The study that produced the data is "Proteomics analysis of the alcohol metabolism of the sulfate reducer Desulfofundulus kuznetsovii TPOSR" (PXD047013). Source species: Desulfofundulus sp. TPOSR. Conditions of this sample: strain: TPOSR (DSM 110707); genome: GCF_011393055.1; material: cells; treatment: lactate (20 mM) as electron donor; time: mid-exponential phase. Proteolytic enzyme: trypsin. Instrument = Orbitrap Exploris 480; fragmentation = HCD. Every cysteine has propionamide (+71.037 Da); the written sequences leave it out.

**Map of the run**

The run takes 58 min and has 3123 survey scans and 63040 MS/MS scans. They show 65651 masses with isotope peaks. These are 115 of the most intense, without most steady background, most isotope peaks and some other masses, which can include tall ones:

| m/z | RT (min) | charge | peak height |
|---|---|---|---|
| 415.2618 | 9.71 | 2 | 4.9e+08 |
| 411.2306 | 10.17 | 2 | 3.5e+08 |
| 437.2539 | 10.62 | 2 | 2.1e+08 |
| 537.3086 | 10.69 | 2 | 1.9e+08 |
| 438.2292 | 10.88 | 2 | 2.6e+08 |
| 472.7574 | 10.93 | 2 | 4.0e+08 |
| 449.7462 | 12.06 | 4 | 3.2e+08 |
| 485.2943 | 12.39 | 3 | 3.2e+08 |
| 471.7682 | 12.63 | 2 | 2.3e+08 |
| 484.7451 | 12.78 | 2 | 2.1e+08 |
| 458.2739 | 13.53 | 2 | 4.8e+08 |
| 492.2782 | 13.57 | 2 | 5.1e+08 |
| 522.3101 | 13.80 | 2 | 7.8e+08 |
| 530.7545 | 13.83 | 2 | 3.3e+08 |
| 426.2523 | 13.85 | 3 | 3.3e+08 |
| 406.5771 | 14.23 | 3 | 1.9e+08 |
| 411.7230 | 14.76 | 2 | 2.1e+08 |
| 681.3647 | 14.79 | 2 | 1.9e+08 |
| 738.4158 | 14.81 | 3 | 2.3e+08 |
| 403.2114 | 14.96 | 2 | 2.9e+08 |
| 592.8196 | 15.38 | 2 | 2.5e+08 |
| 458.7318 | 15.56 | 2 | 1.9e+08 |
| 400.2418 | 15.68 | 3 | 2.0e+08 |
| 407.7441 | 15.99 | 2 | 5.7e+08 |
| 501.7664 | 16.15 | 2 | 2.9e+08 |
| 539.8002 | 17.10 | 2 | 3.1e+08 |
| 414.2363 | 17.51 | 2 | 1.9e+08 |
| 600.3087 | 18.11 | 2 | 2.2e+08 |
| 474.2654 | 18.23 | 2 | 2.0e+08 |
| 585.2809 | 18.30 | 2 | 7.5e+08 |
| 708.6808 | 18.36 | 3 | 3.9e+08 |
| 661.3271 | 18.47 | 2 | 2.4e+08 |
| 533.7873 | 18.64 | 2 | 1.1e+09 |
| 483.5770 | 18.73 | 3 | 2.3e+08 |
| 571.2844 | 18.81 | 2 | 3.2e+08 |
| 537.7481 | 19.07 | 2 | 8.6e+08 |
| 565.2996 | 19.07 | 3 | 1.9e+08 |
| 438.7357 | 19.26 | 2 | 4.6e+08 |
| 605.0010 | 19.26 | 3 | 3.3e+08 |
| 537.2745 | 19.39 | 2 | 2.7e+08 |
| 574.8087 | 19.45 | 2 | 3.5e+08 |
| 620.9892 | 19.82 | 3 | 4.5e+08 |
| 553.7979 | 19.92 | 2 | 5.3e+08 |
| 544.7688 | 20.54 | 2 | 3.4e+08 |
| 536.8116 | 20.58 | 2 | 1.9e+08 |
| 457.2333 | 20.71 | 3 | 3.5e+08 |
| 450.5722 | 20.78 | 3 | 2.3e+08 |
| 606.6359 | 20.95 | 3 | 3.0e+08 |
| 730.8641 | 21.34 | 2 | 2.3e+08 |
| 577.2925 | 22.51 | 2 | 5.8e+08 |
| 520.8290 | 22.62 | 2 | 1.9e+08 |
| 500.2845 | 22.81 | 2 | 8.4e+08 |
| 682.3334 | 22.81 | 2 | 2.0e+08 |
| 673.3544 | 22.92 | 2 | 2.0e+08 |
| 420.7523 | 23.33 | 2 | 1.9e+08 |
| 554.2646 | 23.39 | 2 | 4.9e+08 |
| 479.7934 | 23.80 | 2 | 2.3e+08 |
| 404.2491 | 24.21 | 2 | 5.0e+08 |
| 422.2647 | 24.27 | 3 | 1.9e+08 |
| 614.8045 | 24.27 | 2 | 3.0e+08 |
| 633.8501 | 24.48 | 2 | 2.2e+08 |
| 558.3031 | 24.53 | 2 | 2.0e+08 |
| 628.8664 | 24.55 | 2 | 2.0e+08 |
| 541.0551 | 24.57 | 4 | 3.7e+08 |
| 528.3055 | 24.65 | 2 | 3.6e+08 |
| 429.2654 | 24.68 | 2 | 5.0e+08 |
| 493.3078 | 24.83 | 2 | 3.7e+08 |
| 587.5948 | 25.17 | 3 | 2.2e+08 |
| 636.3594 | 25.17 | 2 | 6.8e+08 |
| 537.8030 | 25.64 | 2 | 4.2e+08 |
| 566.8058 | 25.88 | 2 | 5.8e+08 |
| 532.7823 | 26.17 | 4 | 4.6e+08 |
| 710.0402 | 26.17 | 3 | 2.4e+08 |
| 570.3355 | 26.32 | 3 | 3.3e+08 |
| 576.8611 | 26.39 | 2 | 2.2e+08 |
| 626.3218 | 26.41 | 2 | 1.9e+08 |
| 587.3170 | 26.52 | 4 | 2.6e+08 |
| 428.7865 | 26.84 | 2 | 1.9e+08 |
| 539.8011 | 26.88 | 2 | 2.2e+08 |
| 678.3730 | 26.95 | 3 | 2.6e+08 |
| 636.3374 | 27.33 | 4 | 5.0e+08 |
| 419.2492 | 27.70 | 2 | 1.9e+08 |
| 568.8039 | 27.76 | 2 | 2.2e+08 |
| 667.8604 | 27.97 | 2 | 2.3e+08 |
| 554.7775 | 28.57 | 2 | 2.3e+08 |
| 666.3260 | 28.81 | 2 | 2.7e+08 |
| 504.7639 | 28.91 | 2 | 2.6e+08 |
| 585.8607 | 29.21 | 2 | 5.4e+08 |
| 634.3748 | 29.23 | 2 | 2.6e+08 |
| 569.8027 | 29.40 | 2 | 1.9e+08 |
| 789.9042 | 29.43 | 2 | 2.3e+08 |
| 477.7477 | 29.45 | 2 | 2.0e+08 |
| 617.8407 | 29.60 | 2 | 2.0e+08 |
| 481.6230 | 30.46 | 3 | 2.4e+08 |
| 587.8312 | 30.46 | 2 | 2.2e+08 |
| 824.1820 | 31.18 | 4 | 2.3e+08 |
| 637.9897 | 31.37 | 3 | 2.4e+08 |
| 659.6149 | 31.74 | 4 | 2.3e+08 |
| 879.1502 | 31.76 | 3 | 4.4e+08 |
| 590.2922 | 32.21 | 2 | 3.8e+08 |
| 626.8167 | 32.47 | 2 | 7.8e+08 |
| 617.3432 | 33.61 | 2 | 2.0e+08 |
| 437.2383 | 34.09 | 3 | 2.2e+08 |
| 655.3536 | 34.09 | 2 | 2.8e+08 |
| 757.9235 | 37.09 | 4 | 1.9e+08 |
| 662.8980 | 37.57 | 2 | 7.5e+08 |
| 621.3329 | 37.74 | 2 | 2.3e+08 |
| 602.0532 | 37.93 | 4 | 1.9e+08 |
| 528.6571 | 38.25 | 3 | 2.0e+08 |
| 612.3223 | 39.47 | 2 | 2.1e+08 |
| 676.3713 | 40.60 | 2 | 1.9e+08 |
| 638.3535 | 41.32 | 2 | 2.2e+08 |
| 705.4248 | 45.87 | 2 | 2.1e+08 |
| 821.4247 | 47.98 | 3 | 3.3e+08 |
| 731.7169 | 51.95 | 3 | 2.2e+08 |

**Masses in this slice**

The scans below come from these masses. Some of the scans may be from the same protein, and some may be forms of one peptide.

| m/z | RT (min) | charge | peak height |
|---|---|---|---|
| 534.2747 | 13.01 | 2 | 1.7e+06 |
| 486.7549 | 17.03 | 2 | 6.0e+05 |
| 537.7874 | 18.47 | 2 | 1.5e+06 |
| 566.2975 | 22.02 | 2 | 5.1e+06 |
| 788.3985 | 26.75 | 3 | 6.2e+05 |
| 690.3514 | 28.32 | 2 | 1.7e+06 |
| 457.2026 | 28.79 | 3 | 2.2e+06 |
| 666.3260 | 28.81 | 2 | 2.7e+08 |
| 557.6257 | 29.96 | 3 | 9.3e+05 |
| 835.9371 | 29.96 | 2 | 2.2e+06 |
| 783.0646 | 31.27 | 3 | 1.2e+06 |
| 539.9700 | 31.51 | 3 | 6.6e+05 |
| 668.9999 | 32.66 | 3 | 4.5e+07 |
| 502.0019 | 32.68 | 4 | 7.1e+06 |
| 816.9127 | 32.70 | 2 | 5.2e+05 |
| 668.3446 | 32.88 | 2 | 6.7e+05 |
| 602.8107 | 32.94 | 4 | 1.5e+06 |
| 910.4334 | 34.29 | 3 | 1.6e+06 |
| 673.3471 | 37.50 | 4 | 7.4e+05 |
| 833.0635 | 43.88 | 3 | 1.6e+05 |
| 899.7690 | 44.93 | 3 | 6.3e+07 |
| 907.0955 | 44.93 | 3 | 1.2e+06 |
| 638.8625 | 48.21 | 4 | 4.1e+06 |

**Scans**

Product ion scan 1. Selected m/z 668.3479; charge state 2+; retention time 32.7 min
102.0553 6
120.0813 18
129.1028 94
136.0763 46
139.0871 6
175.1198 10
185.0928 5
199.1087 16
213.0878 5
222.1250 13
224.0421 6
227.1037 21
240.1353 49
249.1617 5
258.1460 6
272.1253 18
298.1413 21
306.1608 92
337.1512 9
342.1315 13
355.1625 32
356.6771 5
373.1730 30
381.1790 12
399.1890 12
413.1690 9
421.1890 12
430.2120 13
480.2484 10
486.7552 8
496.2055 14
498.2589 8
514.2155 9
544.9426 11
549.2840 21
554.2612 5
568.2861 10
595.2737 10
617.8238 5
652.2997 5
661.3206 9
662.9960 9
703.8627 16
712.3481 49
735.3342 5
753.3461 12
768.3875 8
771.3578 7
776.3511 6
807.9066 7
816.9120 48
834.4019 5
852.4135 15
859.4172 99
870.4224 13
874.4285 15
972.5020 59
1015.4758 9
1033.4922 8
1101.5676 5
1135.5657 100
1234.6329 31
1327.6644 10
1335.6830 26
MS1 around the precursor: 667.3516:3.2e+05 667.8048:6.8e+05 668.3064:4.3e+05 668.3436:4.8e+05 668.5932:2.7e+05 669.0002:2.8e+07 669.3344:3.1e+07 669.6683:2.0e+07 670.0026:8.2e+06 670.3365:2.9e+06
Call: TVYIFYKDMR
Probability correct: 0.99
Source protein: Putative adenylylsulfate reductase-associated electron transfer protein QmoB (SAMN02745219_03060, A0A1M6L585, Desulfofundulus thermosubterraneus)
Fragment annotation: 175.12 is y(1), 306.16 is y(2), 421.19 is y(3), 549.28 is y(4), 712.35 is y(5), 356.68 is y(5)²⁺, 859.42 is y(6), 430.21 is y(6)²⁺, 972.50 is y(7), 486.76 is y(7)²⁺, 1135.57 is y(8), 568.29 is y(8)²⁺, 1234.63 is y(9), 617.82 is y(9)²⁺, 1335.68 is p, 554.26 is int(FYKD), 120.08 is imm. F, 136.08 is imm. Y

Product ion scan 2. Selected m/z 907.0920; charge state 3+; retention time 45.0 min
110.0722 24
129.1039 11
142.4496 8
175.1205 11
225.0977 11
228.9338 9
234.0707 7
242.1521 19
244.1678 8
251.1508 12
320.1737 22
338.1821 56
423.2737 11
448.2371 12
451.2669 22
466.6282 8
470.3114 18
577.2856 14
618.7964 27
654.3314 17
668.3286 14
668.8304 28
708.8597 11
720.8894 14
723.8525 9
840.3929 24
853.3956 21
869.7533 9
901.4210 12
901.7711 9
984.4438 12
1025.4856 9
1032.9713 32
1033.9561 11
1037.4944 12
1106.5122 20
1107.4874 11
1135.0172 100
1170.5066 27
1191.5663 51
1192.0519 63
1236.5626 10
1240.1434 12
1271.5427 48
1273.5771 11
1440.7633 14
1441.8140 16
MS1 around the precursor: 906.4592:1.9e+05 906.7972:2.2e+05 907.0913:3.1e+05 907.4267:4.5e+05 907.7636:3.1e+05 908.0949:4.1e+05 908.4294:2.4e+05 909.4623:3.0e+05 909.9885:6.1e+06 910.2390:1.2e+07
Call: unassigned

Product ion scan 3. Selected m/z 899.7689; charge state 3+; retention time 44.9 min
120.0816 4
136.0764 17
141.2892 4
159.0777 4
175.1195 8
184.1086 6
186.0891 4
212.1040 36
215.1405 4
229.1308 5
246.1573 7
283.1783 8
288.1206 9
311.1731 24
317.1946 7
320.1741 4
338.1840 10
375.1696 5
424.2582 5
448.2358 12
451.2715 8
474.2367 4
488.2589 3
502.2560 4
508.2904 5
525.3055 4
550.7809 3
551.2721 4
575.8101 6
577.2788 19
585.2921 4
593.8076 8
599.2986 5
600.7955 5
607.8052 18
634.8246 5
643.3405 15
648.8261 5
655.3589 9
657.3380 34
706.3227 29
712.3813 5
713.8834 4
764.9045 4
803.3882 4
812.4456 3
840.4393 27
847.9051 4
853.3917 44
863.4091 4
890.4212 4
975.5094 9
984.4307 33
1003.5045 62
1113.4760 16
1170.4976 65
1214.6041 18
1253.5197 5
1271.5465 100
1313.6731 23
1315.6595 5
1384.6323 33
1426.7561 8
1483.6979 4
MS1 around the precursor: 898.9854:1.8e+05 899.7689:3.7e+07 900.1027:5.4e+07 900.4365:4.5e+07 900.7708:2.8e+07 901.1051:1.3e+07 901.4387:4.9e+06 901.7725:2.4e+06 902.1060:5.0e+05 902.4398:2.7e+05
Call: LSHLGFGQYPNVITGEMFEEMAAR
Probability correct: 0.99
Source protein: Putative adenylylsulfate reductase-associated electron transfer protein QmoB (SAMN02745219_03060, A0A1M6L585, Desulfofundulus thermosubterraneus)
Fragment annotation: 175.12 is y(1), 246.16 is y(2), 317.19 is y(3), 448.24 is y(4), 577.28 is y(5), 706.32 is y(6), 853.39 is y(7), 984.43 is y(8), 1113.48 is y(9), 1170.50 is y(10), 1271.55 is y(11), 1384.63 is y(12), 1483.70 is y(13), 847.91 is y(15)²⁺, 338.18 is b(3), 451.27 is b(4), 508.29 is b(5), 655.36 is b(6), 712.38 is b(7), 840.44 is b(8), 1003.50 is b(9), 502.26 is b(9)²⁺, 550.78 is b(10)²⁺, 1214.60 is b(11), 607.81 is b(11)²⁺, 1313.67 is b(12), 657.34 is b(12)²⁺, 1426.76 is b(13), 713.88 is b(13)²⁺, 229.13 is y(2)-NH3, 320.17 is b(3)-H2O, 648.83 is b(12)-NH3²⁺, 812.45 is a(8), 975.51 is a(9), 159.08 is int(TG), 184.11 is int(PN-CO), 186.09 is int(GQ), 212.10 is int(PN), 215.14 is int(IT), 288.12 is int(TGE), 311.17 is int(PNV), 375.17 is int(YPN), 424.26 is int(PNVI), 474.24 is int(YPNV), 525.31 is int(PNVIT), 120.08 is imm. F, 136.08 is imm. Y

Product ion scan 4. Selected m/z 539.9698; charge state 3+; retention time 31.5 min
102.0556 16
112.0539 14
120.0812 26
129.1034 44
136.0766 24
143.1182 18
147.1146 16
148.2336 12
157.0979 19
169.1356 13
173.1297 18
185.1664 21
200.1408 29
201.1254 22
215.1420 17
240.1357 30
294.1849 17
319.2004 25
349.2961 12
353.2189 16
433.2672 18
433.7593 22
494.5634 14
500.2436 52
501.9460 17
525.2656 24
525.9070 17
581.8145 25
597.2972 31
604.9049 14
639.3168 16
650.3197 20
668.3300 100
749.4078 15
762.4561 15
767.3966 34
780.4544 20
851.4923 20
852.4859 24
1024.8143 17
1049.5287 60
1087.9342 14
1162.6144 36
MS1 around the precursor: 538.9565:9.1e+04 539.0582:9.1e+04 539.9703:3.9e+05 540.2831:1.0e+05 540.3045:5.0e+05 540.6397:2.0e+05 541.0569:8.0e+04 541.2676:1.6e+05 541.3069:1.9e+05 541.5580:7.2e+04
Call: VGSIVLAT(-18.01)GAVAYDATK
Probability correct: 0.85
Runners-up: anything else (0.15)
Source protein: Putative adenylylsulfate reductase-associated electron transfer protein QmoB (SAMN02745219_03060, A0A1M6L585, Desulfofundulus thermosubterraneus)
Fragment annotation: 147.11 is y(1), 319.20 is y(3), 597.30 is y(5), 668.33 is y(6), 767.40 is y(7), 1049.53 is y(11), 525.27 is y(11)²⁺, 1162.61 is y(12), 581.81 is y(12)²⁺, 157.10 is b(2), 780.45 is b(9), 851.49 is b(10), 650.32 is y(6)-H2O, 762.46 is b(9)-H2O, 129.10 is a(2), 173.13 is int(SI-CO), 201.13 is int(SI), 136.08 is imm. Y

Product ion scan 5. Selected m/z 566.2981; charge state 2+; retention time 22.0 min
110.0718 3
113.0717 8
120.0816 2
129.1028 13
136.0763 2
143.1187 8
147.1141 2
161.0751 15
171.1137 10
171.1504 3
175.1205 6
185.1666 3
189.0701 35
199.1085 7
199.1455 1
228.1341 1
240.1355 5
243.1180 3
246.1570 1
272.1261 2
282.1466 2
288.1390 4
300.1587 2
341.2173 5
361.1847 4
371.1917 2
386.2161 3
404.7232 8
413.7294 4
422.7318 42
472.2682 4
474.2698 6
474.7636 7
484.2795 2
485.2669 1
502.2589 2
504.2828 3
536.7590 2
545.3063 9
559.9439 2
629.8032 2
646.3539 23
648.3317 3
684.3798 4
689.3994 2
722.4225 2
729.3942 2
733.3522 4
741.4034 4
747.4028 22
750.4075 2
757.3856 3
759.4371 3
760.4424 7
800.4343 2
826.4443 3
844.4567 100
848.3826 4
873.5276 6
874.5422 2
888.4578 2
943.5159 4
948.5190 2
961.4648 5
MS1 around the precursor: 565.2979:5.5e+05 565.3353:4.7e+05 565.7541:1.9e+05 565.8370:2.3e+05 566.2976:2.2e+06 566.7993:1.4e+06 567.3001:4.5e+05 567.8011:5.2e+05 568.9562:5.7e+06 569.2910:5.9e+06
Call: GMVPTTAIGER
Probability correct: 0.99
Source protein: Putative adenylylsulfate reductase-associated electron transfer protein QmoB (SAMN02745219_03060, A0A1M6L585, Desulfofundulus thermosubterraneus)
Fragment annotation: 175.12 is y(1), 361.18 is y(3), 474.27 is y(4), 545.31 is y(5), 646.35 is y(6), 747.40 is y(7), 844.46 is y(8), 422.73 is y(8)²⁺, 472.27 is y(9)²⁺, 189.07 is b(2), 288.14 is b(3), 729.39 is y(7)-H2O, 826.44 is y(8)-H2O, 413.73 is y(8)-H2O²⁺, 161.08 is a(2), 143.12 is int(IG-CO), 171.11 is int(IG), 199.11 is int(PT), 282.15 is int(PTT-H2O), 300.16 is int(PTT), 371.19 is int(PTTA), 484.28 is int(PTTAI)

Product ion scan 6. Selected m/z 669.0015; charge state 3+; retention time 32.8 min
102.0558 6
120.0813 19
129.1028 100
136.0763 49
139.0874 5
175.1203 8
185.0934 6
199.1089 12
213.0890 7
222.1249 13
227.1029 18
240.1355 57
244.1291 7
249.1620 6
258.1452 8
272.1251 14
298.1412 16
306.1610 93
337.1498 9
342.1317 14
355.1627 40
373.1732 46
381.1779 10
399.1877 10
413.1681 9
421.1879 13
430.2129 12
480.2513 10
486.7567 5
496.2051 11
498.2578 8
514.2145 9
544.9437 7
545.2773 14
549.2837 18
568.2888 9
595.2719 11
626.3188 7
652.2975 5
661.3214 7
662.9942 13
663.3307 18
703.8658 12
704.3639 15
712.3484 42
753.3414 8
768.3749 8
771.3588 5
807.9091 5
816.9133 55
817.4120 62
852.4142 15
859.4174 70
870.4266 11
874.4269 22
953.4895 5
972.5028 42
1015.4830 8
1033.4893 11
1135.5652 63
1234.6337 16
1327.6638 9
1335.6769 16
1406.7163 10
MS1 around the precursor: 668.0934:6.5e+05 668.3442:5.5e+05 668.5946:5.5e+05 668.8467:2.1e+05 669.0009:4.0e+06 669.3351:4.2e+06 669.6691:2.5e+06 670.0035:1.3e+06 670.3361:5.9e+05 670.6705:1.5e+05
Against scan 1, the neutral mass is about 669.30 Da heavier. Shared peaks include that scan's y(5), y(6), y(6)²⁺, y(7), y(7)²⁺, y(8), y(8)²⁺ and y(9).
Call: EKDPEATVYIFYKDMR
Probability correct: 0.99
Source protein: Putative adenylylsulfate reductase-associated electron transfer protein QmoB (SAMN02745219_03060, A0A1M6L585, Desulfofundulus thermosubterraneus)
Fragment annotation: 175.12 is y(1), 306.16 is y(2), 421.19 is y(3), 549.28 is y(4), 712.35 is y(5), 859.42 is y(6), 430.21 is y(6)²⁺, 972.50 is y(7), 486.76 is y(7)²⁺, 1135.57 is y(8), 568.29 is y(8)²⁺, 1234.63 is y(9), 1335.68 is y(10), 1406.72 is y(11), 703.87 is y(11)²⁺, 816.91 is y(13)²⁺, 544.94 is y(13)³⁺, 874.43 is y(14)²⁺, 258.15 is b(2), 373.17 is b(3), 771.36 is b(7), 870.43 is b(8), 1033.49 is b(9), 807.91 is y(13)-H2O²⁺, 240.14 is b(2)-H2O, 355.16 is b(3)-H2O, 227.10 is b(4)-NH3²⁺, 652.30 is b(6)-H2O, 753.34 is b(7)-H2O, 852.41 is b(8)-H2O, 1015.48 is b(9)-H2O, 102.06 is a(1), 662.99 is p-H2O³⁺, 663.33 is p-NH3³⁺, 185.09 is int(DP-CO), 213.09 is int(DP), 244.13 is int(KD), 298.14 is int(PEA), 342.13 is int(DPE), 399.19 is int(PEAT), 413.17 is int(DPEA), 498.26 is int(PEATV), 661.32 is int(PEATVY), 120.08 is imm. F, 136.08 is imm. Y, 704.36 is y(11)²⁺ M+1, 817.41 is y(13)²⁺ M+1

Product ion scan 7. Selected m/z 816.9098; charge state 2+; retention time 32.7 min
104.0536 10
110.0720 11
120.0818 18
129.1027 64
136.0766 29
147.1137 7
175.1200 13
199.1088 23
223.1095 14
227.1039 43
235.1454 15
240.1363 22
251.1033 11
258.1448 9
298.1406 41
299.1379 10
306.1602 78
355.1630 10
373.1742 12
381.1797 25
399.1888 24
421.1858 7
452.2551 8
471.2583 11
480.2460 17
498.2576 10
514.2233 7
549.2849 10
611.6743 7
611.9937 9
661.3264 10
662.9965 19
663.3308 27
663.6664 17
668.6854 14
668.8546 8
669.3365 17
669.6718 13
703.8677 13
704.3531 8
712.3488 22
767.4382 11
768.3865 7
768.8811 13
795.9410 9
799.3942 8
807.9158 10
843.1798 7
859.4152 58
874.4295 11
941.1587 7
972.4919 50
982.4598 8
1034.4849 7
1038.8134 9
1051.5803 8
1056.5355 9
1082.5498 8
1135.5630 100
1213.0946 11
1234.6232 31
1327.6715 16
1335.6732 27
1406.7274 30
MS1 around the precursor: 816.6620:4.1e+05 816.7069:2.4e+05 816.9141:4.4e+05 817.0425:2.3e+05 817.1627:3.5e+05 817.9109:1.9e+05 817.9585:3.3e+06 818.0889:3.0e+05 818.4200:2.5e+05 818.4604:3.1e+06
Against scan 1, the neutral mass is about 297.12 Da heavier. Recurring here: scan 1's y(2), y(3), y(4), y(5), y(6), y(7), y(8) and y(9).
Call: PEATVYIFYKDMR
Probability correct: 0.99
Source protein: Putative adenylylsulfate reductase-associated electron transfer protein QmoB (SAMN02745219_03060, A0A1M6L585, Desulfofundulus thermosubterraneus)
Fragment annotation: 175.12 is y(1), 306.16 is y(2), 421.19 is y(3), 549.28 is y(4), 712.35 is y(5), 859.42 is y(6), 972.49 is y(7), 1135.56 is y(8), 1234.62 is y(9), 1335.67 is y(10), 1406.73 is y(11), 703.87 is y(11)²⁺, 768.39 is y(12)²⁺, 227.10 is b(2), 298.14 is b(3), 399.19 is b(4), 498.26 is b(5), 661.33 is b(6), 1327.67 is b(11), 381.18 is b(4)-H2O, 480.25 is b(5)-H2O, 199.11 is a(2), 807.92 is p-H2O²⁺, 104.05 is imm. M, 120.08 is imm. F, 136.08 is imm. Y, 768.88 is y(12)²⁺ M+1

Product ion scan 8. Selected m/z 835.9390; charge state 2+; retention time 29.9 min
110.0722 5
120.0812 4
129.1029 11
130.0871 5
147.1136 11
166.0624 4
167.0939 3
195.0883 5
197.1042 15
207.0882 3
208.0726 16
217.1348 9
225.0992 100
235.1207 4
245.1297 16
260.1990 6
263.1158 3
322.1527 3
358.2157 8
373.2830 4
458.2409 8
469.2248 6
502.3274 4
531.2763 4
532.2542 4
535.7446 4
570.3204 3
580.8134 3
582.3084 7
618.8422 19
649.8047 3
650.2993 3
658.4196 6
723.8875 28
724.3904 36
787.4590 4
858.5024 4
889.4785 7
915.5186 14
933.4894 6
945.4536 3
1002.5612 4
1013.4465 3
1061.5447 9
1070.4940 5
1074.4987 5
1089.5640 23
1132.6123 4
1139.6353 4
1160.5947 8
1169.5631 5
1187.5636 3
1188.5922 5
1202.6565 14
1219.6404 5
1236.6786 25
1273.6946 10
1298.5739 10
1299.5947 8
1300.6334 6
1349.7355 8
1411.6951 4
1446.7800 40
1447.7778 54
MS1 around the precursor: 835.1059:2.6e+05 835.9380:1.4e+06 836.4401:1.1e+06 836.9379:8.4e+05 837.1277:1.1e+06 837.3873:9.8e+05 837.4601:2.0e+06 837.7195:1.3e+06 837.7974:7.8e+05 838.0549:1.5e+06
Call: SHPFLCGAEGVELIK
Probability correct: 0.99
Source protein: Putative adenylylsulfate reductase-associated electron transfer protein QmoB (SAMN02745219_03060, A0A1M6L585, Desulfofundulus thermosubterraneus)
Fragment annotation: 147.11 is y(1), 260.20 is y(2), 373.28 is y(3), 502.33 is y(4), 658.42 is y(6), 787.46 is y(7), 858.50 is y(8), 915.52 is y(9), 1089.56 is y(10), 1202.66 is y(11), 1349.74 is y(12), 1446.78 is y(13), 723.89 is y(13)²⁺, 225.10 is b(2), 322.15 is b(3), 469.22 is b(4), 582.31 is b(5), 1013.45 is b(9), 1070.49 is b(10), 535.74 is b(10)²⁺, 1169.56 is b(11), 1298.57 is b(12), 649.80 is b(12)²⁺, 1411.70 is b(13), 129.10 is y(1)-H2O, 130.09 is y(1)-NH3, 207.09 is b(2)-H2O, 197.10 is a(2), 217.13 is int(PF-CO), 235.12 is int(HP), 245.13 is int(PF), 358.22 is int(PFL), 110.07 is imm. H, 120.08 is imm. F, 724.39 is y(13)²⁺ M+1, 1447.78 is y(13) M+1

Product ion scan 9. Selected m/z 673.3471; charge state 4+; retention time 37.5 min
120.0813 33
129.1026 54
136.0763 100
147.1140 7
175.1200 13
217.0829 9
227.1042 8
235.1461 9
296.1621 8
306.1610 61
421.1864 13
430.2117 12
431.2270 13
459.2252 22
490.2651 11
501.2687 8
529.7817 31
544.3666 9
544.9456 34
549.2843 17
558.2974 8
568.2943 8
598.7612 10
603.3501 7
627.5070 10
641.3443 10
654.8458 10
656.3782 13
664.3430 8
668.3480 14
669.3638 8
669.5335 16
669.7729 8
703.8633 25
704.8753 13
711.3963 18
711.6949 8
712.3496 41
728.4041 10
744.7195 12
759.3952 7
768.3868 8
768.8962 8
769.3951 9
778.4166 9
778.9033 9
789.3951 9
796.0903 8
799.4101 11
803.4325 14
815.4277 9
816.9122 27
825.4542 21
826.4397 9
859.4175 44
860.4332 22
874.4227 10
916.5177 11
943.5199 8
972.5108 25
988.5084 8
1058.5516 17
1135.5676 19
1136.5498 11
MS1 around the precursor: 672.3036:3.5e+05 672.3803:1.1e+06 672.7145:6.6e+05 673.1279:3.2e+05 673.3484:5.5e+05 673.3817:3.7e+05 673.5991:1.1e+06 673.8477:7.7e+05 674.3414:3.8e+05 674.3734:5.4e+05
Compared with scan 6, the neutral mass is about 685.38 Da heavier. The peaks in common include scan 6's y(6)²⁺, y(7), y(8), y(8)²⁺, y(11)²⁺, y(13)²⁺, y(13)³⁺ and y(14)²⁺. Moved by the same mass: scan 6's b(2) to 943.52 (b(8) here), b(3) to 1058.55 (b(9) here).
Call: (-17.03)-QALYVKEKDPEATVYIFYKDMR
Probability correct: 0.99
Source protein: Putative adenylylsulfate reductase-associated electron transfer protein QmoB (SAMN02745219_03060, A0A1M6L585, Desulfofundulus thermosubterraneus)
Fragment annotation: 175.12 is y(1), 306.16 is y(2), 421.19 is y(3), 549.28 is y(4), 712.35 is y(5), 859.42 is y(6), 430.21 is y(6)²⁺, 972.51 is y(7), 1135.57 is y(8), 568.29 is y(8)²⁺, 668.35 is y(10)²⁺, 703.86 is y(11)²⁺, 768.39 is y(12)²⁺, 816.91 is y(13)²⁺, 544.95 is y(13)³⁺, 874.42 is y(14)²⁺, 711.69 is y(17)³⁺, 744.72 is y(18)³⁺, 296.16 is b(3), 459.23 is b(4), 558.30 is b(5), 815.43 is b(7), 943.52 is b(8), 1058.55 is b(9), 529.78 is b(9)²⁺, 778.42 is b(14)²⁺, 669.36 is b(6)-NH3, 769.40 is b(14)-H2O²⁺, 227.10 is int(PE), 501.27 is int(KEKD), 120.08 is imm. F, 136.08 is imm. Y

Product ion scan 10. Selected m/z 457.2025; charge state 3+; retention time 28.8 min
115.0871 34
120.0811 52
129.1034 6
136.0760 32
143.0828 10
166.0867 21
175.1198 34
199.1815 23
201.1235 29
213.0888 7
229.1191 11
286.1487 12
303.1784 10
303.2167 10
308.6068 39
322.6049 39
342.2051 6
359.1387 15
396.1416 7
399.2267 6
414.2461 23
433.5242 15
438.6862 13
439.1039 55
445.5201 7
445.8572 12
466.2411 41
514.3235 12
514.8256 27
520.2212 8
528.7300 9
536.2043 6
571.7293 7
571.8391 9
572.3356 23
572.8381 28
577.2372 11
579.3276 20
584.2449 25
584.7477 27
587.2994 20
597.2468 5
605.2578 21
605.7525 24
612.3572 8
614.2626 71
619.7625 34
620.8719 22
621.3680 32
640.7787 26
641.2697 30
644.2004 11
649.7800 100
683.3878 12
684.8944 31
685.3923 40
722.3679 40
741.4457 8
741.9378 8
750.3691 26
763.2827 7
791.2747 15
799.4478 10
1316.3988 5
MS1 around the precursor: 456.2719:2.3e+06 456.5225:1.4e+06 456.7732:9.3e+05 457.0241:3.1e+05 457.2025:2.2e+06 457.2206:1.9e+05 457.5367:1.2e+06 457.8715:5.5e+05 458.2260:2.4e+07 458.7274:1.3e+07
Call: AAGNYEFLYQR with a calcium ion in place of two protons (+37.947 Da) (unlocalised)
Probability correct: 0.90
Source protein: Putative adenylylsulfate reductase-associated electron transfer protein QmoB (SAMN02745219_03060, A0A1M6L585, Desulfofundulus thermosubterraneus)
Fragment annotation: 175.12 is y(1), 303.18 is y(2), 466.24 is y(3), 579.33 is y(4), 528.73 is y(7)²⁺, 614.26 is y(9)²⁺, 649.78 is y(10)²⁺, 433.52 is y(10)³⁺, 143.08 is b(2), 644.20 is b(6), 791.27 is b(7), 286.15 is y(2)-NH3, 438.69 is y(6)-NH3²⁺, 520.22 is y(7)-NH3²⁺, 577.24 is y(8)-NH3²⁺, 605.26 is y(9)-H2O²⁺, 605.75 is y(9)-NH3²⁺, 640.78 is y(10)-H2O²⁺, 641.27 is y(10)-NH3²⁺, 115.09 is a(2), 120.08 is imm. F, 136.08 is imm. Y

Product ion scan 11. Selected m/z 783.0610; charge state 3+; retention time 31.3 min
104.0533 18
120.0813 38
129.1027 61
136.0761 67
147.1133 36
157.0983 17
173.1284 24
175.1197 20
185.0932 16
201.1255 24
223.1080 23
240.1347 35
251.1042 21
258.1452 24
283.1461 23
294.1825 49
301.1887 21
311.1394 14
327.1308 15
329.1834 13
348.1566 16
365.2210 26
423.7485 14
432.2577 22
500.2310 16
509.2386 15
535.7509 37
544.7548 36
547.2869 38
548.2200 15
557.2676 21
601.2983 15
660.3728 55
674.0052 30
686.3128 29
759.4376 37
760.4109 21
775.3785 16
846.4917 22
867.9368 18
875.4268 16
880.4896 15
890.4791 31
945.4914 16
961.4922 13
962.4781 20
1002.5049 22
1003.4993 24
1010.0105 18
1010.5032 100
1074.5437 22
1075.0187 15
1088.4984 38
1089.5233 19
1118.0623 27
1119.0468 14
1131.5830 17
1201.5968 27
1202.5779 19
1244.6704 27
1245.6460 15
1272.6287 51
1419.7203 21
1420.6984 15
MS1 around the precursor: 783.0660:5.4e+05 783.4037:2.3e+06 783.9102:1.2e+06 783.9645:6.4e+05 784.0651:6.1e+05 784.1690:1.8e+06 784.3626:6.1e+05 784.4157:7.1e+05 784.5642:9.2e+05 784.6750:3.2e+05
Call: ISGAPGMFDVQIKQN(+0.98)GNLATER
Probability correct: 0.85
Runners-up: anything else (0.15)
Source protein: Putative adenylylsulfate reductase-associated electron transfer protein QmoB (SAMN02745219_03060, A0A1M6L585, Desulfofundulus thermosubterraneus)
Fragment annotation: 175.12 is y(1), 760.41 is y(7), 875.43 is y(8), 1003.50 is y(9), 1131.58 is y(10), 1244.67 is y(11), 961.49 is y(17)²⁺, 1010.01 is y(18)²⁺, 201.13 is b(2), 258.15 is b(3), 329.18 is b(4), 240.13 is b(3)-H2O, 173.13 is a(2), 301.19 is a(4), 104.05 is imm. M, 120.08 is imm. F

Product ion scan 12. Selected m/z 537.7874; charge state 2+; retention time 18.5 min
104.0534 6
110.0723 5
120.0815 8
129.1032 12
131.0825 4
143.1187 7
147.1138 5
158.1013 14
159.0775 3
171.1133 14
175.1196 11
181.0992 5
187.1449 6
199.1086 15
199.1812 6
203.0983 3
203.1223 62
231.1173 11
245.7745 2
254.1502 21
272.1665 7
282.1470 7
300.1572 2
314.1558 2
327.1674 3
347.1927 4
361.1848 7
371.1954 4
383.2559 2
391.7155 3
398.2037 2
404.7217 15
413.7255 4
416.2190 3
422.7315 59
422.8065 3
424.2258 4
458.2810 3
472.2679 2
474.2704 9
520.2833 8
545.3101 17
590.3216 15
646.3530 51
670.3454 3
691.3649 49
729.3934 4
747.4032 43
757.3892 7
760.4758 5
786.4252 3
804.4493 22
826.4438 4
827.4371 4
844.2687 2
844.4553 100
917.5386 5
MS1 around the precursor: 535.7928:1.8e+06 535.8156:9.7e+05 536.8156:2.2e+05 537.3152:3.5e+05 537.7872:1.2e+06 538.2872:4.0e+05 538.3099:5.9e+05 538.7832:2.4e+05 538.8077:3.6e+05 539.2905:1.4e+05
Compared with scan 5, the neutral mass is about 57.02 Da lighter. Shared peaks include scan 5's y(3), y(4), y(5), y(6), y(7), y(8), y(8)²⁺ and y(9)²⁺. Shifted by that mass: scan 5's b(3) to 231.12 (b(2) here).
Call: MVPTTAIGER
Probability correct: 0.99
Source protein: Putative adenylylsulfate reductase-associated electron transfer protein QmoB (SAMN02745219_03060, A0A1M6L585, Desulfofundulus thermosubterraneus)
Fragment annotation: 175.12 is y(1), 361.18 is y(3), 474.27 is y(4), 545.31 is y(5), 646.35 is y(6), 747.40 is y(7), 844.46 is y(8), 422.73 is y(8)²⁺, 472.27 is y(9)²⁺, 231.12 is b(2), 729.39 is y(7)-H2O, 826.44 is y(8)-H2O, 827.44 is y(8)-NH3, 413.73 is y(8)-H2O²⁺, 203.12 is a(2), 143.12 is int(IG-CO), 171.11 is int(IG), 181.10 is int(PT-H2O), 199.11 is int(PT), 282.15 is int(PTT-H2O), 300.16 is int(PTT), 371.20 is int(PTTA), 104.05 is imm. M

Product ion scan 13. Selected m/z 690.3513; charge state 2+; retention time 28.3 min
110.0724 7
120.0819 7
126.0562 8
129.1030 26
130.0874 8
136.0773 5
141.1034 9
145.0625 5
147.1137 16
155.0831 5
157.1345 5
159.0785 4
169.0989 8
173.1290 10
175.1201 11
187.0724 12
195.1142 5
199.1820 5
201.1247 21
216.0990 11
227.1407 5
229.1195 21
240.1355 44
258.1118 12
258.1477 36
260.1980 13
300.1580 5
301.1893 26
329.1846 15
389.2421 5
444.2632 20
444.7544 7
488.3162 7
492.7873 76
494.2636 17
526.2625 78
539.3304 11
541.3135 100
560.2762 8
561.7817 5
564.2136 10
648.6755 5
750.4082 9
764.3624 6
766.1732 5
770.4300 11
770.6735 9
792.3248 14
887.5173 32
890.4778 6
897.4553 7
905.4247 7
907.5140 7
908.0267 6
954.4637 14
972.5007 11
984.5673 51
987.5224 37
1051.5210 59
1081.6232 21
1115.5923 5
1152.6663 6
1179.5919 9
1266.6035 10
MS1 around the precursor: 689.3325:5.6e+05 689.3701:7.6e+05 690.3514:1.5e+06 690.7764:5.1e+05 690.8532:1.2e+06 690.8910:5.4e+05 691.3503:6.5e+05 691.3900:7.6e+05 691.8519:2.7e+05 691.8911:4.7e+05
Compared with scan 11, this peptide measures about 967.47 Da lighter. Recurring here: that scan's b(2), b(3) and b(4). Shifted by that mass, divided by the ion's charge: scan 11's y(18)²⁺ to 526.26 (y(9)²⁺ here).
Call: ISGAPGM(+15.99)FDVQ(+0.98)IK
Probability correct: 0.98
Source protein: Putative adenylylsulfate reductase-associated electron transfer protein QmoB (SAMN02745219_03060, A0A1M6L585, Desulfofundulus thermosubterraneus)
Fragment annotation: 147.11 is y(1), 260.20 is y(2), 389.24 is y(3), 488.32 is y(4), 750.41 is y(6), 897.46 is y(7), 954.46 is y(8), 1051.52 is y(9), 526.26 is y(9)²⁺, 561.78 is y(10)²⁺, 1179.59 is y(11), 1266.60 is y(12), 201.12 is b(2), 258.15 is b(3), 329.18 is b(4), 129.10 is y(1)-H2O, 130.09 is y(1)-NH3, 987.52 is y(9)-CH4SO, 494.26 is y(9)-CH4SO²⁺, 240.14 is b(3)-H2O, 173.13 is a(2), 301.19 is a(4), 216.10 is int(SGA), 564.21 is int(PGM(+15.99)FD), 120.08 is imm. F

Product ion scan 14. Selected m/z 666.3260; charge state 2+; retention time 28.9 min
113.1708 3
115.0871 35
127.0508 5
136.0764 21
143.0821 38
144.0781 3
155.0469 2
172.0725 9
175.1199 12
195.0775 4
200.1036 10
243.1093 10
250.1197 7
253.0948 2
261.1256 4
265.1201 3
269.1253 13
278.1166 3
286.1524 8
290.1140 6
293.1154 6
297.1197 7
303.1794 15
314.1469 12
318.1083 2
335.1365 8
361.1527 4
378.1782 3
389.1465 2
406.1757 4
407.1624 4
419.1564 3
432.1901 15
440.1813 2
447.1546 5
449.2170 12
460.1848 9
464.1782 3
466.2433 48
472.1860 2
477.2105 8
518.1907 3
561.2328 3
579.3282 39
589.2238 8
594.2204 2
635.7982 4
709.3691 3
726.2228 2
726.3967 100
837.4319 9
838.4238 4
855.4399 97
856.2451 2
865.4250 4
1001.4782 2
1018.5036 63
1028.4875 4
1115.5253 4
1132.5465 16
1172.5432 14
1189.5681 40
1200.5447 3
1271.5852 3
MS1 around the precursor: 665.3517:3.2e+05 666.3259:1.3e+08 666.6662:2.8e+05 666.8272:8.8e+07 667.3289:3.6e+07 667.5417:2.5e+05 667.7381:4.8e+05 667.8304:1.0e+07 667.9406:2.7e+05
Relative to scan 10, this peptide measures about 37.95 Da lighter. Shared peaks include scan 10's b(2), y(1), y(2), y(3) and y(4).
Call: AAGNYEFLYQR
Probability correct: 0.99
Source protein: Putative adenylylsulfate reductase-associated electron transfer protein QmoB (SAMN02745219_03060, A0A1M6L585, Desulfofundulus thermosubterraneus)
Fragment annotation: 175.12 is y(1), 303.18 is y(2), 466.24 is y(3), 579.33 is y(4), 726.40 is y(5), 855.44 is y(6), 1018.50 is y(7), 1132.55 is y(8), 1189.57 is y(9), 143.08 is b(2), 200.10 is b(3), 314.15 is b(4), 477.21 is b(5), 286.15 is y(2)-NH3, 449.22 is y(3)-NH3, 709.37 is y(5)-NH3, 837.43 is y(6)-H2O, 1001.48 is y(7)-NH3, 1115.53 is y(8)-NH3, 1172.54 is y(9)-NH3, 297.12 is b(4)-NH3, 460.18 is b(5)-NH3, 589.22 is b(6)-NH3, 115.09 is a(2), 144.08 is int(GN-CO), 172.07 is int(GN), 243.11 is int(AGN), 250.12 is int(NY-CO), 265.12 is int(YE-CO), 278.12 is int(NY), 293.12 is int(YE), 335.14 is int(GNY), 406.18 is int(AGNY), 440.18 is int(YEF), 464.18 is int(GNYE), 136.08 is imm. Y

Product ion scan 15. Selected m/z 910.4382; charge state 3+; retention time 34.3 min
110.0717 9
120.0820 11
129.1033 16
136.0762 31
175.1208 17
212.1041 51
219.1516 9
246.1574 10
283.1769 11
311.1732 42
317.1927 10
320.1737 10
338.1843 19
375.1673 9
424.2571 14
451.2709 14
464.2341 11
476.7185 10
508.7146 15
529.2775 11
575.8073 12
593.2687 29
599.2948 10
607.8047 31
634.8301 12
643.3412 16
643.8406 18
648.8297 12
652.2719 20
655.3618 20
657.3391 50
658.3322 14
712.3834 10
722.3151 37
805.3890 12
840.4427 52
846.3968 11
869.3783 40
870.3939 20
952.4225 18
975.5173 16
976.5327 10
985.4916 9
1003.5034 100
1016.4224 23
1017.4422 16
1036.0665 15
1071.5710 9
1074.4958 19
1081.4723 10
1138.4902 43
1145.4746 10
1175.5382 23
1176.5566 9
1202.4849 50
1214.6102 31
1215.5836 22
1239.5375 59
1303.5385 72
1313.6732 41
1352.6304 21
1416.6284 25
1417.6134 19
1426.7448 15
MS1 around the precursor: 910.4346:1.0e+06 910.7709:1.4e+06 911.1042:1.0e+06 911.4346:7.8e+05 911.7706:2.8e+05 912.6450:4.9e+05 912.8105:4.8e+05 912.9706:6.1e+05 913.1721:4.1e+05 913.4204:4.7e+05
Relative to scan 3, this peptide measures about 32.01 Da heavier. The peaks in common include scan 3's b(11), b(11)²⁺, b(12), b(12)²⁺, b(13), y(1), y(2) and y(3). Shifted by that mass: scan 3's y(8) to 1016.42, y(9) to 1145.47, y(10) to 1202.48, y(11) to 1303.54, y(12) to 1416.63.
Call: LSHLGFGQYPNVITGEM(+15.99)FEEM(+15.99)AAR
Probability correct: 0.90
Source protein: Putative adenylylsulfate reductase-associated electron transfer protein QmoB (SAMN02745219_03060, A0A1M6L585, Desulfofundulus thermosubterraneus)
Fragment annotation: 175.12 is y(1), 246.16 is y(2), 317.19 is y(3), 464.23 is y(4), 593.27 is y(5), 722.32 is y(6), 869.38 is y(7), 1016.42 is y(8), 508.71 is y(8)²⁺, 1145.47 is y(9), 1202.48 is y(10), 1303.54 is y(11), 652.27 is y(11)²⁺, 1416.63 is y(12), 338.18 is b(3), 451.27 is b(4), 655.36 is b(6), 712.38 is b(7), 840.44 is b(8), 1003.50 is b(9), 1214.61 is b(11), 607.80 is b(11)²⁺, 1313.67 is b(12), 657.34 is b(12)²⁺, 1426.74 is b(13), 529.28 is y(5)-CH4SO, 805.39 is y(7)-CH4SO, 952.42 is y(8)-CH4SO, 476.72 is y(8)-CH4SO²⁺, 1081.47 is y(9)-CH4SO, 1138.49 is y(10)-CH4SO, 1239.54 is y(11)-CH4SO, 1352.63 is y(12)-CH4SO, 320.17 is b(3)-H2O, 985.49 is b(9)-H2O, 599.29 is b(11)-NH3²⁺, 648.83 is b(12)-NH3²⁺, 212.10 is int(PN), 311.17 is int(PNV), 375.17 is int(YPN), 424.26 is int(PNVI), 110.07 is imm. H, 120.08 is imm. F, 136.08 is imm. Y

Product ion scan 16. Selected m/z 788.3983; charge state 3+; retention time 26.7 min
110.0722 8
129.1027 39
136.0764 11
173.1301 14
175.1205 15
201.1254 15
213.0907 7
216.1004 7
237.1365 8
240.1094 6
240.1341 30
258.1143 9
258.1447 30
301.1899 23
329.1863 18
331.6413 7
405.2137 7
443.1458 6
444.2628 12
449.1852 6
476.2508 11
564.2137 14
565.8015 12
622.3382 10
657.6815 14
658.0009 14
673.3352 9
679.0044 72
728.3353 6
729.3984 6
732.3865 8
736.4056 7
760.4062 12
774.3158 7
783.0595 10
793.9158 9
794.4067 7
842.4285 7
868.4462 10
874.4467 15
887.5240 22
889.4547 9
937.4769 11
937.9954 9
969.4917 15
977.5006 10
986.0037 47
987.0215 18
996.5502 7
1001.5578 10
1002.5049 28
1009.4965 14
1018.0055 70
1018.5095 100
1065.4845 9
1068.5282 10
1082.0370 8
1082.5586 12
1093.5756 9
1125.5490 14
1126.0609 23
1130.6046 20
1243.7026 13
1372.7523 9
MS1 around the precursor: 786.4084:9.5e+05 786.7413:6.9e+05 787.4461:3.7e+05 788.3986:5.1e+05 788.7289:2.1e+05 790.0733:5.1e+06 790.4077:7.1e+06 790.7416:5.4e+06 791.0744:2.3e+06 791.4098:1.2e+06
Compared with scan 11, this peptide measures about 16.01 Da heavier. Recurring here: scan 11's b(2), b(3), b(4), y(1) and y(7). Moved by the same mass, divided by the ion's charge: that scan's y(17)²⁺ to 969.49, y(18)²⁺ to 1018.01.
Call: ISGAPGM(+15.99)FDVQ(+0.98)IKQNGNLATER
Probability correct: 0.70
Runners-up: ISGAP(+15.99)GMFDVQ(+0.98)IKQNGNLATER (0.25)
The site of the modification is ambiguous.
Source protein: Putative adenylylsulfate reductase-associated electron transfer protein QmoB (SAMN02745219_03060, A0A1M6L585, Desulfofundulus thermosubterraneus)
Fragment annotation for the first candidate: 175.12 is y(1), 405.21 is y(3), 476.25 is y(4), 760.41 is y(7), 874.45 is y(8), 1002.50 is y(9), 1130.60 is y(10), 565.80 is y(10)²⁺, 1243.70 is y(11), 622.34 is y(11)²⁺, 1372.75 is y(12), 736.41 is y(13)²⁺, 793.92 is y(14)²⁺, 969.49 is y(17)²⁺, 1018.01 is y(18)²⁺, 1082.04 is y(20)²⁺, 1125.55 is y(21)²⁺, 201.13 is b(2), 258.14 is b(3), 329.19 is b(4), 937.48 is y(17)-CH4SO²⁺, 986.00 is y(18)-CH4SO²⁺, 1009.50 is y(18)-NH3²⁺, 240.13 is b(3)-H2O, 173.13 is a(2), 301.19 is a(4), 216.10 is int(SGA), 564.21 is int(PGM(+15.99)FD), 1018.51 is y(18)²⁺ M+1

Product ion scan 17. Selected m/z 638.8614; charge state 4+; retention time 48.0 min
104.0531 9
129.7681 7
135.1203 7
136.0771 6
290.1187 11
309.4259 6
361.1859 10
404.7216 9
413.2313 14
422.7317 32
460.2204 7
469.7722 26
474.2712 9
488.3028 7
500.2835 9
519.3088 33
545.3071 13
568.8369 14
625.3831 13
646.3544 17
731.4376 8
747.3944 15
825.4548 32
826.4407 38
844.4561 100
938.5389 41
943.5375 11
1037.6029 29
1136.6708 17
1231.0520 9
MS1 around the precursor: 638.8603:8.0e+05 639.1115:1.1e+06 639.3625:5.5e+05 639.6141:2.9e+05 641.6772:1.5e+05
Call: unknown

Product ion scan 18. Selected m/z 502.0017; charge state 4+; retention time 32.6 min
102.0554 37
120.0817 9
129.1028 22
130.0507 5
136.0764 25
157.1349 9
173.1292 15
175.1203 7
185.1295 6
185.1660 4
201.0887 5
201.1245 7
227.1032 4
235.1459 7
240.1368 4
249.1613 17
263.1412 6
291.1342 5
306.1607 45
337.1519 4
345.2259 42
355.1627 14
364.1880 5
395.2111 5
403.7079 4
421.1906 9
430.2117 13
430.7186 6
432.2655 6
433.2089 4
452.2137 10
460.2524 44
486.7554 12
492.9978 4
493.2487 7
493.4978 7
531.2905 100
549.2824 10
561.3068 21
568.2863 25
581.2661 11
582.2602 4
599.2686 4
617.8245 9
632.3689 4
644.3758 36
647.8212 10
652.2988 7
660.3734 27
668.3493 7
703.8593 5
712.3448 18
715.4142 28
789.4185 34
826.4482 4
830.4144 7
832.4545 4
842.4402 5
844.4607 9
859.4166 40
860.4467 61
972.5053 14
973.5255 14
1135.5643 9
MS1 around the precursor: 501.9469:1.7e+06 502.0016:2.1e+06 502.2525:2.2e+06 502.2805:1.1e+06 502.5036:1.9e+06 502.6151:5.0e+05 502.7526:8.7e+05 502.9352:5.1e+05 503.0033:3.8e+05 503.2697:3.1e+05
The same neutral mass as scan 6, in a different charge state and at about the same time. The peaks in common include that scan's y(5), y(6), y(6)²⁺, y(7), y(7)²⁺, y(8), y(8)²⁺ and y(11)²⁺.
Call: EKDPEATVYIFYKDMR
Probability correct: 0.99
Source protein: Putative adenylylsulfate reductase-associated electron transfer protein QmoB (SAMN02745219_03060, A0A1M6L585, Desulfofundulus thermosubterraneus)
Fragment annotation: 175.12 is y(1), 306.16 is y(2), 421.19 is y(3), 549.28 is y(4), 712.34 is y(5), 859.42 is y(6), 430.21 is y(6)²⁺, 972.51 is y(7), 486.76 is y(7)²⁺, 1135.56 is y(8), 568.29 is y(8)²⁺, 617.82 is y(9)²⁺, 668.35 is y(10)²⁺, 703.86 is y(11)²⁺, 599.27 is b(5), 240.14 is b(2)-H2O, 355.16 is b(3)-H2O, 452.21 is b(4)-H2O, 227.10 is b(4)-NH3²⁺, 581.27 is b(5)-H2O, 291.13 is b(5)-H2O²⁺, 652.30 is b(6)-H2O, 102.06 is a(1), 364.19 is int(TVY), 120.08 is imm. F, 136.08 is imm. Y

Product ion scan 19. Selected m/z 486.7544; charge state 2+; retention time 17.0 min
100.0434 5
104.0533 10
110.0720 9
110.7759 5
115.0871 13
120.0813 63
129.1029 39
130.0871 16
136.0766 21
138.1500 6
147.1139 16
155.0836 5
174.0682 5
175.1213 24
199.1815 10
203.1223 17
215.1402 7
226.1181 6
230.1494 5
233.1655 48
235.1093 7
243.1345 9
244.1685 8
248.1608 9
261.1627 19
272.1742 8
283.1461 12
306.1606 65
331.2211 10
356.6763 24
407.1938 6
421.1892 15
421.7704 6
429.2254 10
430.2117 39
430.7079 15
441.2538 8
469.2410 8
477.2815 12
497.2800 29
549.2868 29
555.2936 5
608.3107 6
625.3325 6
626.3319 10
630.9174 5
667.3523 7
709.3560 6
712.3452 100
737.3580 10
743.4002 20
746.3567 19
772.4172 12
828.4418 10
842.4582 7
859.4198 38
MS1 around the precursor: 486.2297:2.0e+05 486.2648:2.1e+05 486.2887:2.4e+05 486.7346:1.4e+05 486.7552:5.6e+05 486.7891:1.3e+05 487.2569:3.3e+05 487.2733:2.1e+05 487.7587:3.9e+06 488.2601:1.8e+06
Against scan 1, this peptide measures about 363.19 Da lighter. Recurring here: scan 1's y(1), y(2), y(3), y(4), y(5), y(5)²⁺, y(6) and y(6)²⁺.
Call: IFYKDMR
Probability correct: 0.99
Source protein: Putative adenylylsulfate reductase-associated electron transfer protein QmoB (SAMN02745219_03060, A0A1M6L585, Desulfofundulus thermosubterraneus)
Fragment annotation: 175.12 is y(1), 306.16 is y(2), 421.19 is y(3), 549.29 is y(4), 712.35 is y(5), 356.68 is y(5)²⁺, 859.42 is y(6), 430.21 is y(6)²⁺, 261.16 is b(2), 667.35 is b(5), 233.17 is a(2), 407.19 is int(YKD), 104.05 is imm. M, 120.08 is imm. F, 136.08 is imm. Y

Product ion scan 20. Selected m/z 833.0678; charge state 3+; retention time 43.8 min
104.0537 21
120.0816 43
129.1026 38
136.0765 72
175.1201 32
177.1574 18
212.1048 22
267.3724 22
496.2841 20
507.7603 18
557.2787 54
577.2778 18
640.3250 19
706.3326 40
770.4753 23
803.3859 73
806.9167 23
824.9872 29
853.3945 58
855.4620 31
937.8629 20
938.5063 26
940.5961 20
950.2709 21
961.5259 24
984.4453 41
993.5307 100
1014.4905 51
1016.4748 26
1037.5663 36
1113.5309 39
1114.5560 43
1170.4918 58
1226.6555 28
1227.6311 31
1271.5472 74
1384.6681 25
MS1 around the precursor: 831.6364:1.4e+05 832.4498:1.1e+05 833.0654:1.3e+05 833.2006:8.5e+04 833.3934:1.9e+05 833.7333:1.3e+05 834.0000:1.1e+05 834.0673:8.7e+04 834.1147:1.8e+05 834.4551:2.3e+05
Relative to scan 3, the neutral mass is about 200.10 Da lighter. The peaks in common include that scan's y(1), y(5), y(6), y(7), y(8), y(10) and y(11). Moved by the same mass, divided by the ion's charge: scan 3's b(8) to 640.33 (b(6) here), b(9) to 803.39 (b(7) here), b(11) to 1014.49 (b(9) here), b(12)²⁺ to 557.28 (b(10)²⁺ here), b(13) to 1226.66 (b(11) here).
Call: HLGFGQYPNVITGEMFEEMAAR
Probability correct: 0.99
Source protein: Putative adenylylsulfate reductase-associated electron transfer protein QmoB (SAMN02745219_03060, A0A1M6L585, Desulfofundulus thermosubterraneus)
Fragment annotation: 175.12 is y(1), 577.28 is y(5), 706.33 is y(6), 853.39 is y(7), 984.45 is y(8), 1170.49 is y(10), 1271.55 is y(11), 640.33 is b(6), 803.39 is b(7), 1014.49 is b(9), 1113.53 is b(10), 557.28 is b(10)²⁺, 1226.66 is b(11), 1016.47 is b(18)-H2O²⁺, 212.10 is int(PN), 104.05 is imm. M, 120.08 is imm. F, 136.08 is imm. Y

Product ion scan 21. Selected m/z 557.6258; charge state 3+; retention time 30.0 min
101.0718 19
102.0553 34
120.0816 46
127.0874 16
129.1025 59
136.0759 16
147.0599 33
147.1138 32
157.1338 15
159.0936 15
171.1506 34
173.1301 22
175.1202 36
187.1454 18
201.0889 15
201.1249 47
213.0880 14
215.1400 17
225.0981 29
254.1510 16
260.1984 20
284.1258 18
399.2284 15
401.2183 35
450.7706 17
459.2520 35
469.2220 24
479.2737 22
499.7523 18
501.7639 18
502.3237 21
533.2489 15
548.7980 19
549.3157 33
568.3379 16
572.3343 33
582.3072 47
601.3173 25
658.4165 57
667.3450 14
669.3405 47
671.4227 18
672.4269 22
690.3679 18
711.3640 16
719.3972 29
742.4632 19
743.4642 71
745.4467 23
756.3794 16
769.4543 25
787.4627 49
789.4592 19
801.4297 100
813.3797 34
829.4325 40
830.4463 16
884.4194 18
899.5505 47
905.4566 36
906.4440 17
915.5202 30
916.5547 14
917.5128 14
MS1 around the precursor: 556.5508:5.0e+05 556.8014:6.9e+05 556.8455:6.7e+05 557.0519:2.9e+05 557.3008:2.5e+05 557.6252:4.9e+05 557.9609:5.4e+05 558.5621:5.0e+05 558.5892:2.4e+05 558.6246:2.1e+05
Same neutral mass as scan 8, at another charge and at about the same time. Shared peaks include that scan's b(4), b(5), y(1), y(2), y(4), y(6), y(7) and y(9).
Call: SHPFLCGAEGVELIK
Probability correct: 0.99
Source protein: Putative adenylylsulfate reductase-associated electron transfer protein QmoB (SAMN02745219_03060, A0A1M6L585, Desulfofundulus thermosubterraneus)
Fragment annotation: 147.11 is y(1), 260.20 is y(2), 187.15 is y(3)²⁺, 502.32 is y(4), 658.42 is y(6), 787.46 is y(7), 915.52 is y(9), 225.10 is b(2), 469.22 is b(4), 582.31 is b(5), 813.38 is b(7), 884.42 is b(8), 129.10 is y(1)-H2O, 769.45 is y(7)-H2O, 399.23 is int(GVEL), 102.06 is imm. E, 120.08 is imm. F

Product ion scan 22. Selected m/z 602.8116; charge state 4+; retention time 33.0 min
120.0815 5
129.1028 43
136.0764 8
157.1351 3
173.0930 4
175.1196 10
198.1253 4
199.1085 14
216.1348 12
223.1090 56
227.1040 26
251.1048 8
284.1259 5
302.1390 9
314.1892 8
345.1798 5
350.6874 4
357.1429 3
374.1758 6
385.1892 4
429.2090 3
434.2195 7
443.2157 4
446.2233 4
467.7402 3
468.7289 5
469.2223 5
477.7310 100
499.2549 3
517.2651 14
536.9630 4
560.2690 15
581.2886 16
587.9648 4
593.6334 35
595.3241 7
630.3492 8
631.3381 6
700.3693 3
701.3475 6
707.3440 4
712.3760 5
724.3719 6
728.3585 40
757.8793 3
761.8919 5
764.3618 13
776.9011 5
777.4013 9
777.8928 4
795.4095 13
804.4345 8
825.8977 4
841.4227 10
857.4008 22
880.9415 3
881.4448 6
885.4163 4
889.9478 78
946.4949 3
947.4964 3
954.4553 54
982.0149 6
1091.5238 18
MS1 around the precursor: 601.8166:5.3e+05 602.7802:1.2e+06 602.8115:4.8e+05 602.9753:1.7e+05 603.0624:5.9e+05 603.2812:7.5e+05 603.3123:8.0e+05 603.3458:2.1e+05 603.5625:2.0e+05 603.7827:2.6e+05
Call: GSAVHPRVWDLSFPEFFMQR as its M+2 isotope
Probability correct: 0.90
Source protein: a variant or close relative of Putative adenylylsulfate reductase-associated electron transfer protein QmoB (SAMN02745219_03060, A0A1M6L585, Desulfofundulus thermosubterraneus)
Fragment annotation: 175.12 is y(1), 434.22 is y(3), 581.29 is y(4), 728.36 is y(5), 857.40 is y(6), 954.46 is y(7), 477.73 is y(7)²⁺, 517.27 is b(14)³⁺, 468.73 is y(7)-H2O²⁺, 469.22 is y(7)-NH3²⁺, 120.08 is imm. F

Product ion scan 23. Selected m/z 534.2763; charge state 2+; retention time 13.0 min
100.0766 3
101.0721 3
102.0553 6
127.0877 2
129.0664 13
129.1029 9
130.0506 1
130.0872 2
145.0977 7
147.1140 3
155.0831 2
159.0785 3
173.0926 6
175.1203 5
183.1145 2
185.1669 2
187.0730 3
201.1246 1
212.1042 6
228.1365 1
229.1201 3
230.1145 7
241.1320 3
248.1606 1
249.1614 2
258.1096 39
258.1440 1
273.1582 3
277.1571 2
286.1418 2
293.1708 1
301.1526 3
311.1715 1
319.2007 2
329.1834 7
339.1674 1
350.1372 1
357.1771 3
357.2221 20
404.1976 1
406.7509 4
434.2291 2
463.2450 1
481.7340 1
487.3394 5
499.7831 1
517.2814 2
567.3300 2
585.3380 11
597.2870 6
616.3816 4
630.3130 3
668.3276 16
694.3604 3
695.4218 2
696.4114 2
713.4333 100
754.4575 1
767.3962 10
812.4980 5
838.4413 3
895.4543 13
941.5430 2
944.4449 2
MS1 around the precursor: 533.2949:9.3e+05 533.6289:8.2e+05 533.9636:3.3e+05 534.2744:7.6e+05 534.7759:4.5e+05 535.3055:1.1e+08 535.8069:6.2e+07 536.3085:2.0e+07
Relative to scan 4, the neutral mass is about 550.35 Da lighter. Recurring here: that scan's y(1), y(3), y(5), y(6) and y(7).
Call: ATGAVAYDATK
Probability correct: 0.99
Source protein: Putative adenylylsulfate reductase-associated electron transfer protein QmoB (SAMN02745219_03060, A0A1M6L585, Desulfofundulus thermosubterraneus)
Fragment annotation: 147.11 is y(1), 248.16 is y(2), 319.20 is y(3), 434.23 is y(4), 597.29 is y(5), 668.33 is y(6), 767.40 is y(7), 838.44 is y(8), 895.45 is y(9), 173.09 is b(2), 230.11 is b(3), 301.15 is b(4), 129.10 is y(1)-H2O, 130.09 is y(1)-NH3, 155.08 is b(2)-H2O, 212.10 is b(3)-H2O, 145.10 is a(2), 273.16 is a(4), 228.14 is int(GAV), 329.18 is int(TGAV), 350.14 is int(AYD)

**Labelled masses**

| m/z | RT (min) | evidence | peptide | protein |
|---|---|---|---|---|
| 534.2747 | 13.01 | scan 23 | ATGAVAYDATK | Putative adenylylsulfate reductase-associated electron transfer protein QmoB (A0A1M6L585) |
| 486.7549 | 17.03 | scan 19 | IFYKDMR | Putative adenylylsulfate reductase-associated electron transfer protein QmoB (A0A1M6L585) |
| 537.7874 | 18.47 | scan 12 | MVPTTAIGER | Putative adenylylsulfate reductase-associated electron transfer protein QmoB (A0A1M6L585) |
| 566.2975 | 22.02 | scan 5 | GMVPTTAIGER | Putative adenylylsulfate reductase-associated electron transfer protein QmoB (A0A1M6L585) |
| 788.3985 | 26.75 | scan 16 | ISGAPGM(+15.99)FDVQ(+0.98)IKQNGNLATER (site uncertain) | Putative adenylylsulfate reductase-associated electron transfer protein QmoB (A0A1M6L585) |
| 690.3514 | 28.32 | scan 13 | ISGAPGM(+15.99)FDVQ(+0.98)IK | Putative adenylylsulfate reductase-associated electron transfer protein QmoB (A0A1M6L585) |
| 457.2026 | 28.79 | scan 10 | AAGNYEFLYQR + a calcium ion in place of two protons (+37.947 Da) (site open) | Putative adenylylsulfate reductase-associated electron transfer protein QmoB (A0A1M6L585) |
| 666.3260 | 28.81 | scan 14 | AAGNYEFLYQR | Putative adenylylsulfate reductase-associated electron transfer protein QmoB (A0A1M6L585) |
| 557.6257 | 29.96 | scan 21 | SHPFLCGAEGVELIK | Putative adenylylsulfate reductase-associated electron transfer protein QmoB (A0A1M6L585) |
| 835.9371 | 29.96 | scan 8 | SHPFLCGAEGVELIK | Putative adenylylsulfate reductase-associated electron transfer protein QmoB (A0A1M6L585) |
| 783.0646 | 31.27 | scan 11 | ISGAPGMFDVQIKQN(+0.98)GNLATER | Putative adenylylsulfate reductase-associated electron transfer protein QmoB (A0A1M6L585) |
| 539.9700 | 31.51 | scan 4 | VGSIVLAT(-18.01)GAVAYDATK | Putative adenylylsulfate reductase-associated electron transfer protein QmoB (A0A1M6L585) |
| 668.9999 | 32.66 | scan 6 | EKDPEATVYIFYKDMR | Putative adenylylsulfate reductase-associated electron transfer protein QmoB (A0A1M6L585) |
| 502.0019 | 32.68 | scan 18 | EKDPEATVYIFYKDMR | Putative adenylylsulfate reductase-associated electron transfer protein QmoB (A0A1M6L585) |
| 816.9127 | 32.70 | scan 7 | PEATVYIFYKDMR | Putative adenylylsulfate reductase-associated electron transfer protein QmoB (A0A1M6L585) |
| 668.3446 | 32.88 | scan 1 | TVYIFYKDMR | Putative adenylylsulfate reductase-associated electron transfer protein QmoB (A0A1M6L585) |
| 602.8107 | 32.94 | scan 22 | GSAVHPRVWDLSFPEFFMQR as its M+2 isotope | a variant or close relative of Putative adenylylsulfate reductase-associated electron transfer protein QmoB (A0A1M6L585) |
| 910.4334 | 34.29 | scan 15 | LSHLGFGQYPNVITGEM(+15.99)FEEM(+15.99)AAR | Putative adenylylsulfate reductase-associated electron transfer protein QmoB (A0A1M6L585) |
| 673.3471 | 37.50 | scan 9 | (-17.03)-QALYVKEKDPEATVYIFYKDMR | Putative adenylylsulfate reductase-associated electron transfer protein QmoB (A0A1M6L585) |
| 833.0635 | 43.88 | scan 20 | HLGFGQYPNVITGEMFEEMAAR | Putative adenylylsulfate reductase-associated electron transfer protein QmoB (A0A1M6L585) |
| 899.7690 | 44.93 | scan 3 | LSHLGFGQYPNVITGEMFEEMAAR | Putative adenylylsulfate reductase-associated electron transfer protein QmoB (A0A1M6L585) |
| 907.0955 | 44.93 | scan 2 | unknown | - |
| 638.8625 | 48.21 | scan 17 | unknown | - |

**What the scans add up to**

- Scans 1, 3, 4, 5, 6, 7, 8, 9, 10, 11, 12, 13, 14, 15, 16, 18, 19, 20, 21, 22 and 23: 16 peptides of Putative adenylylsulfate reductase-associated electron transfer protein QmoB (SAMN02745219_03060, A0A1M6L585, Desulfofundulus thermosubterraneus) or of its close relatives.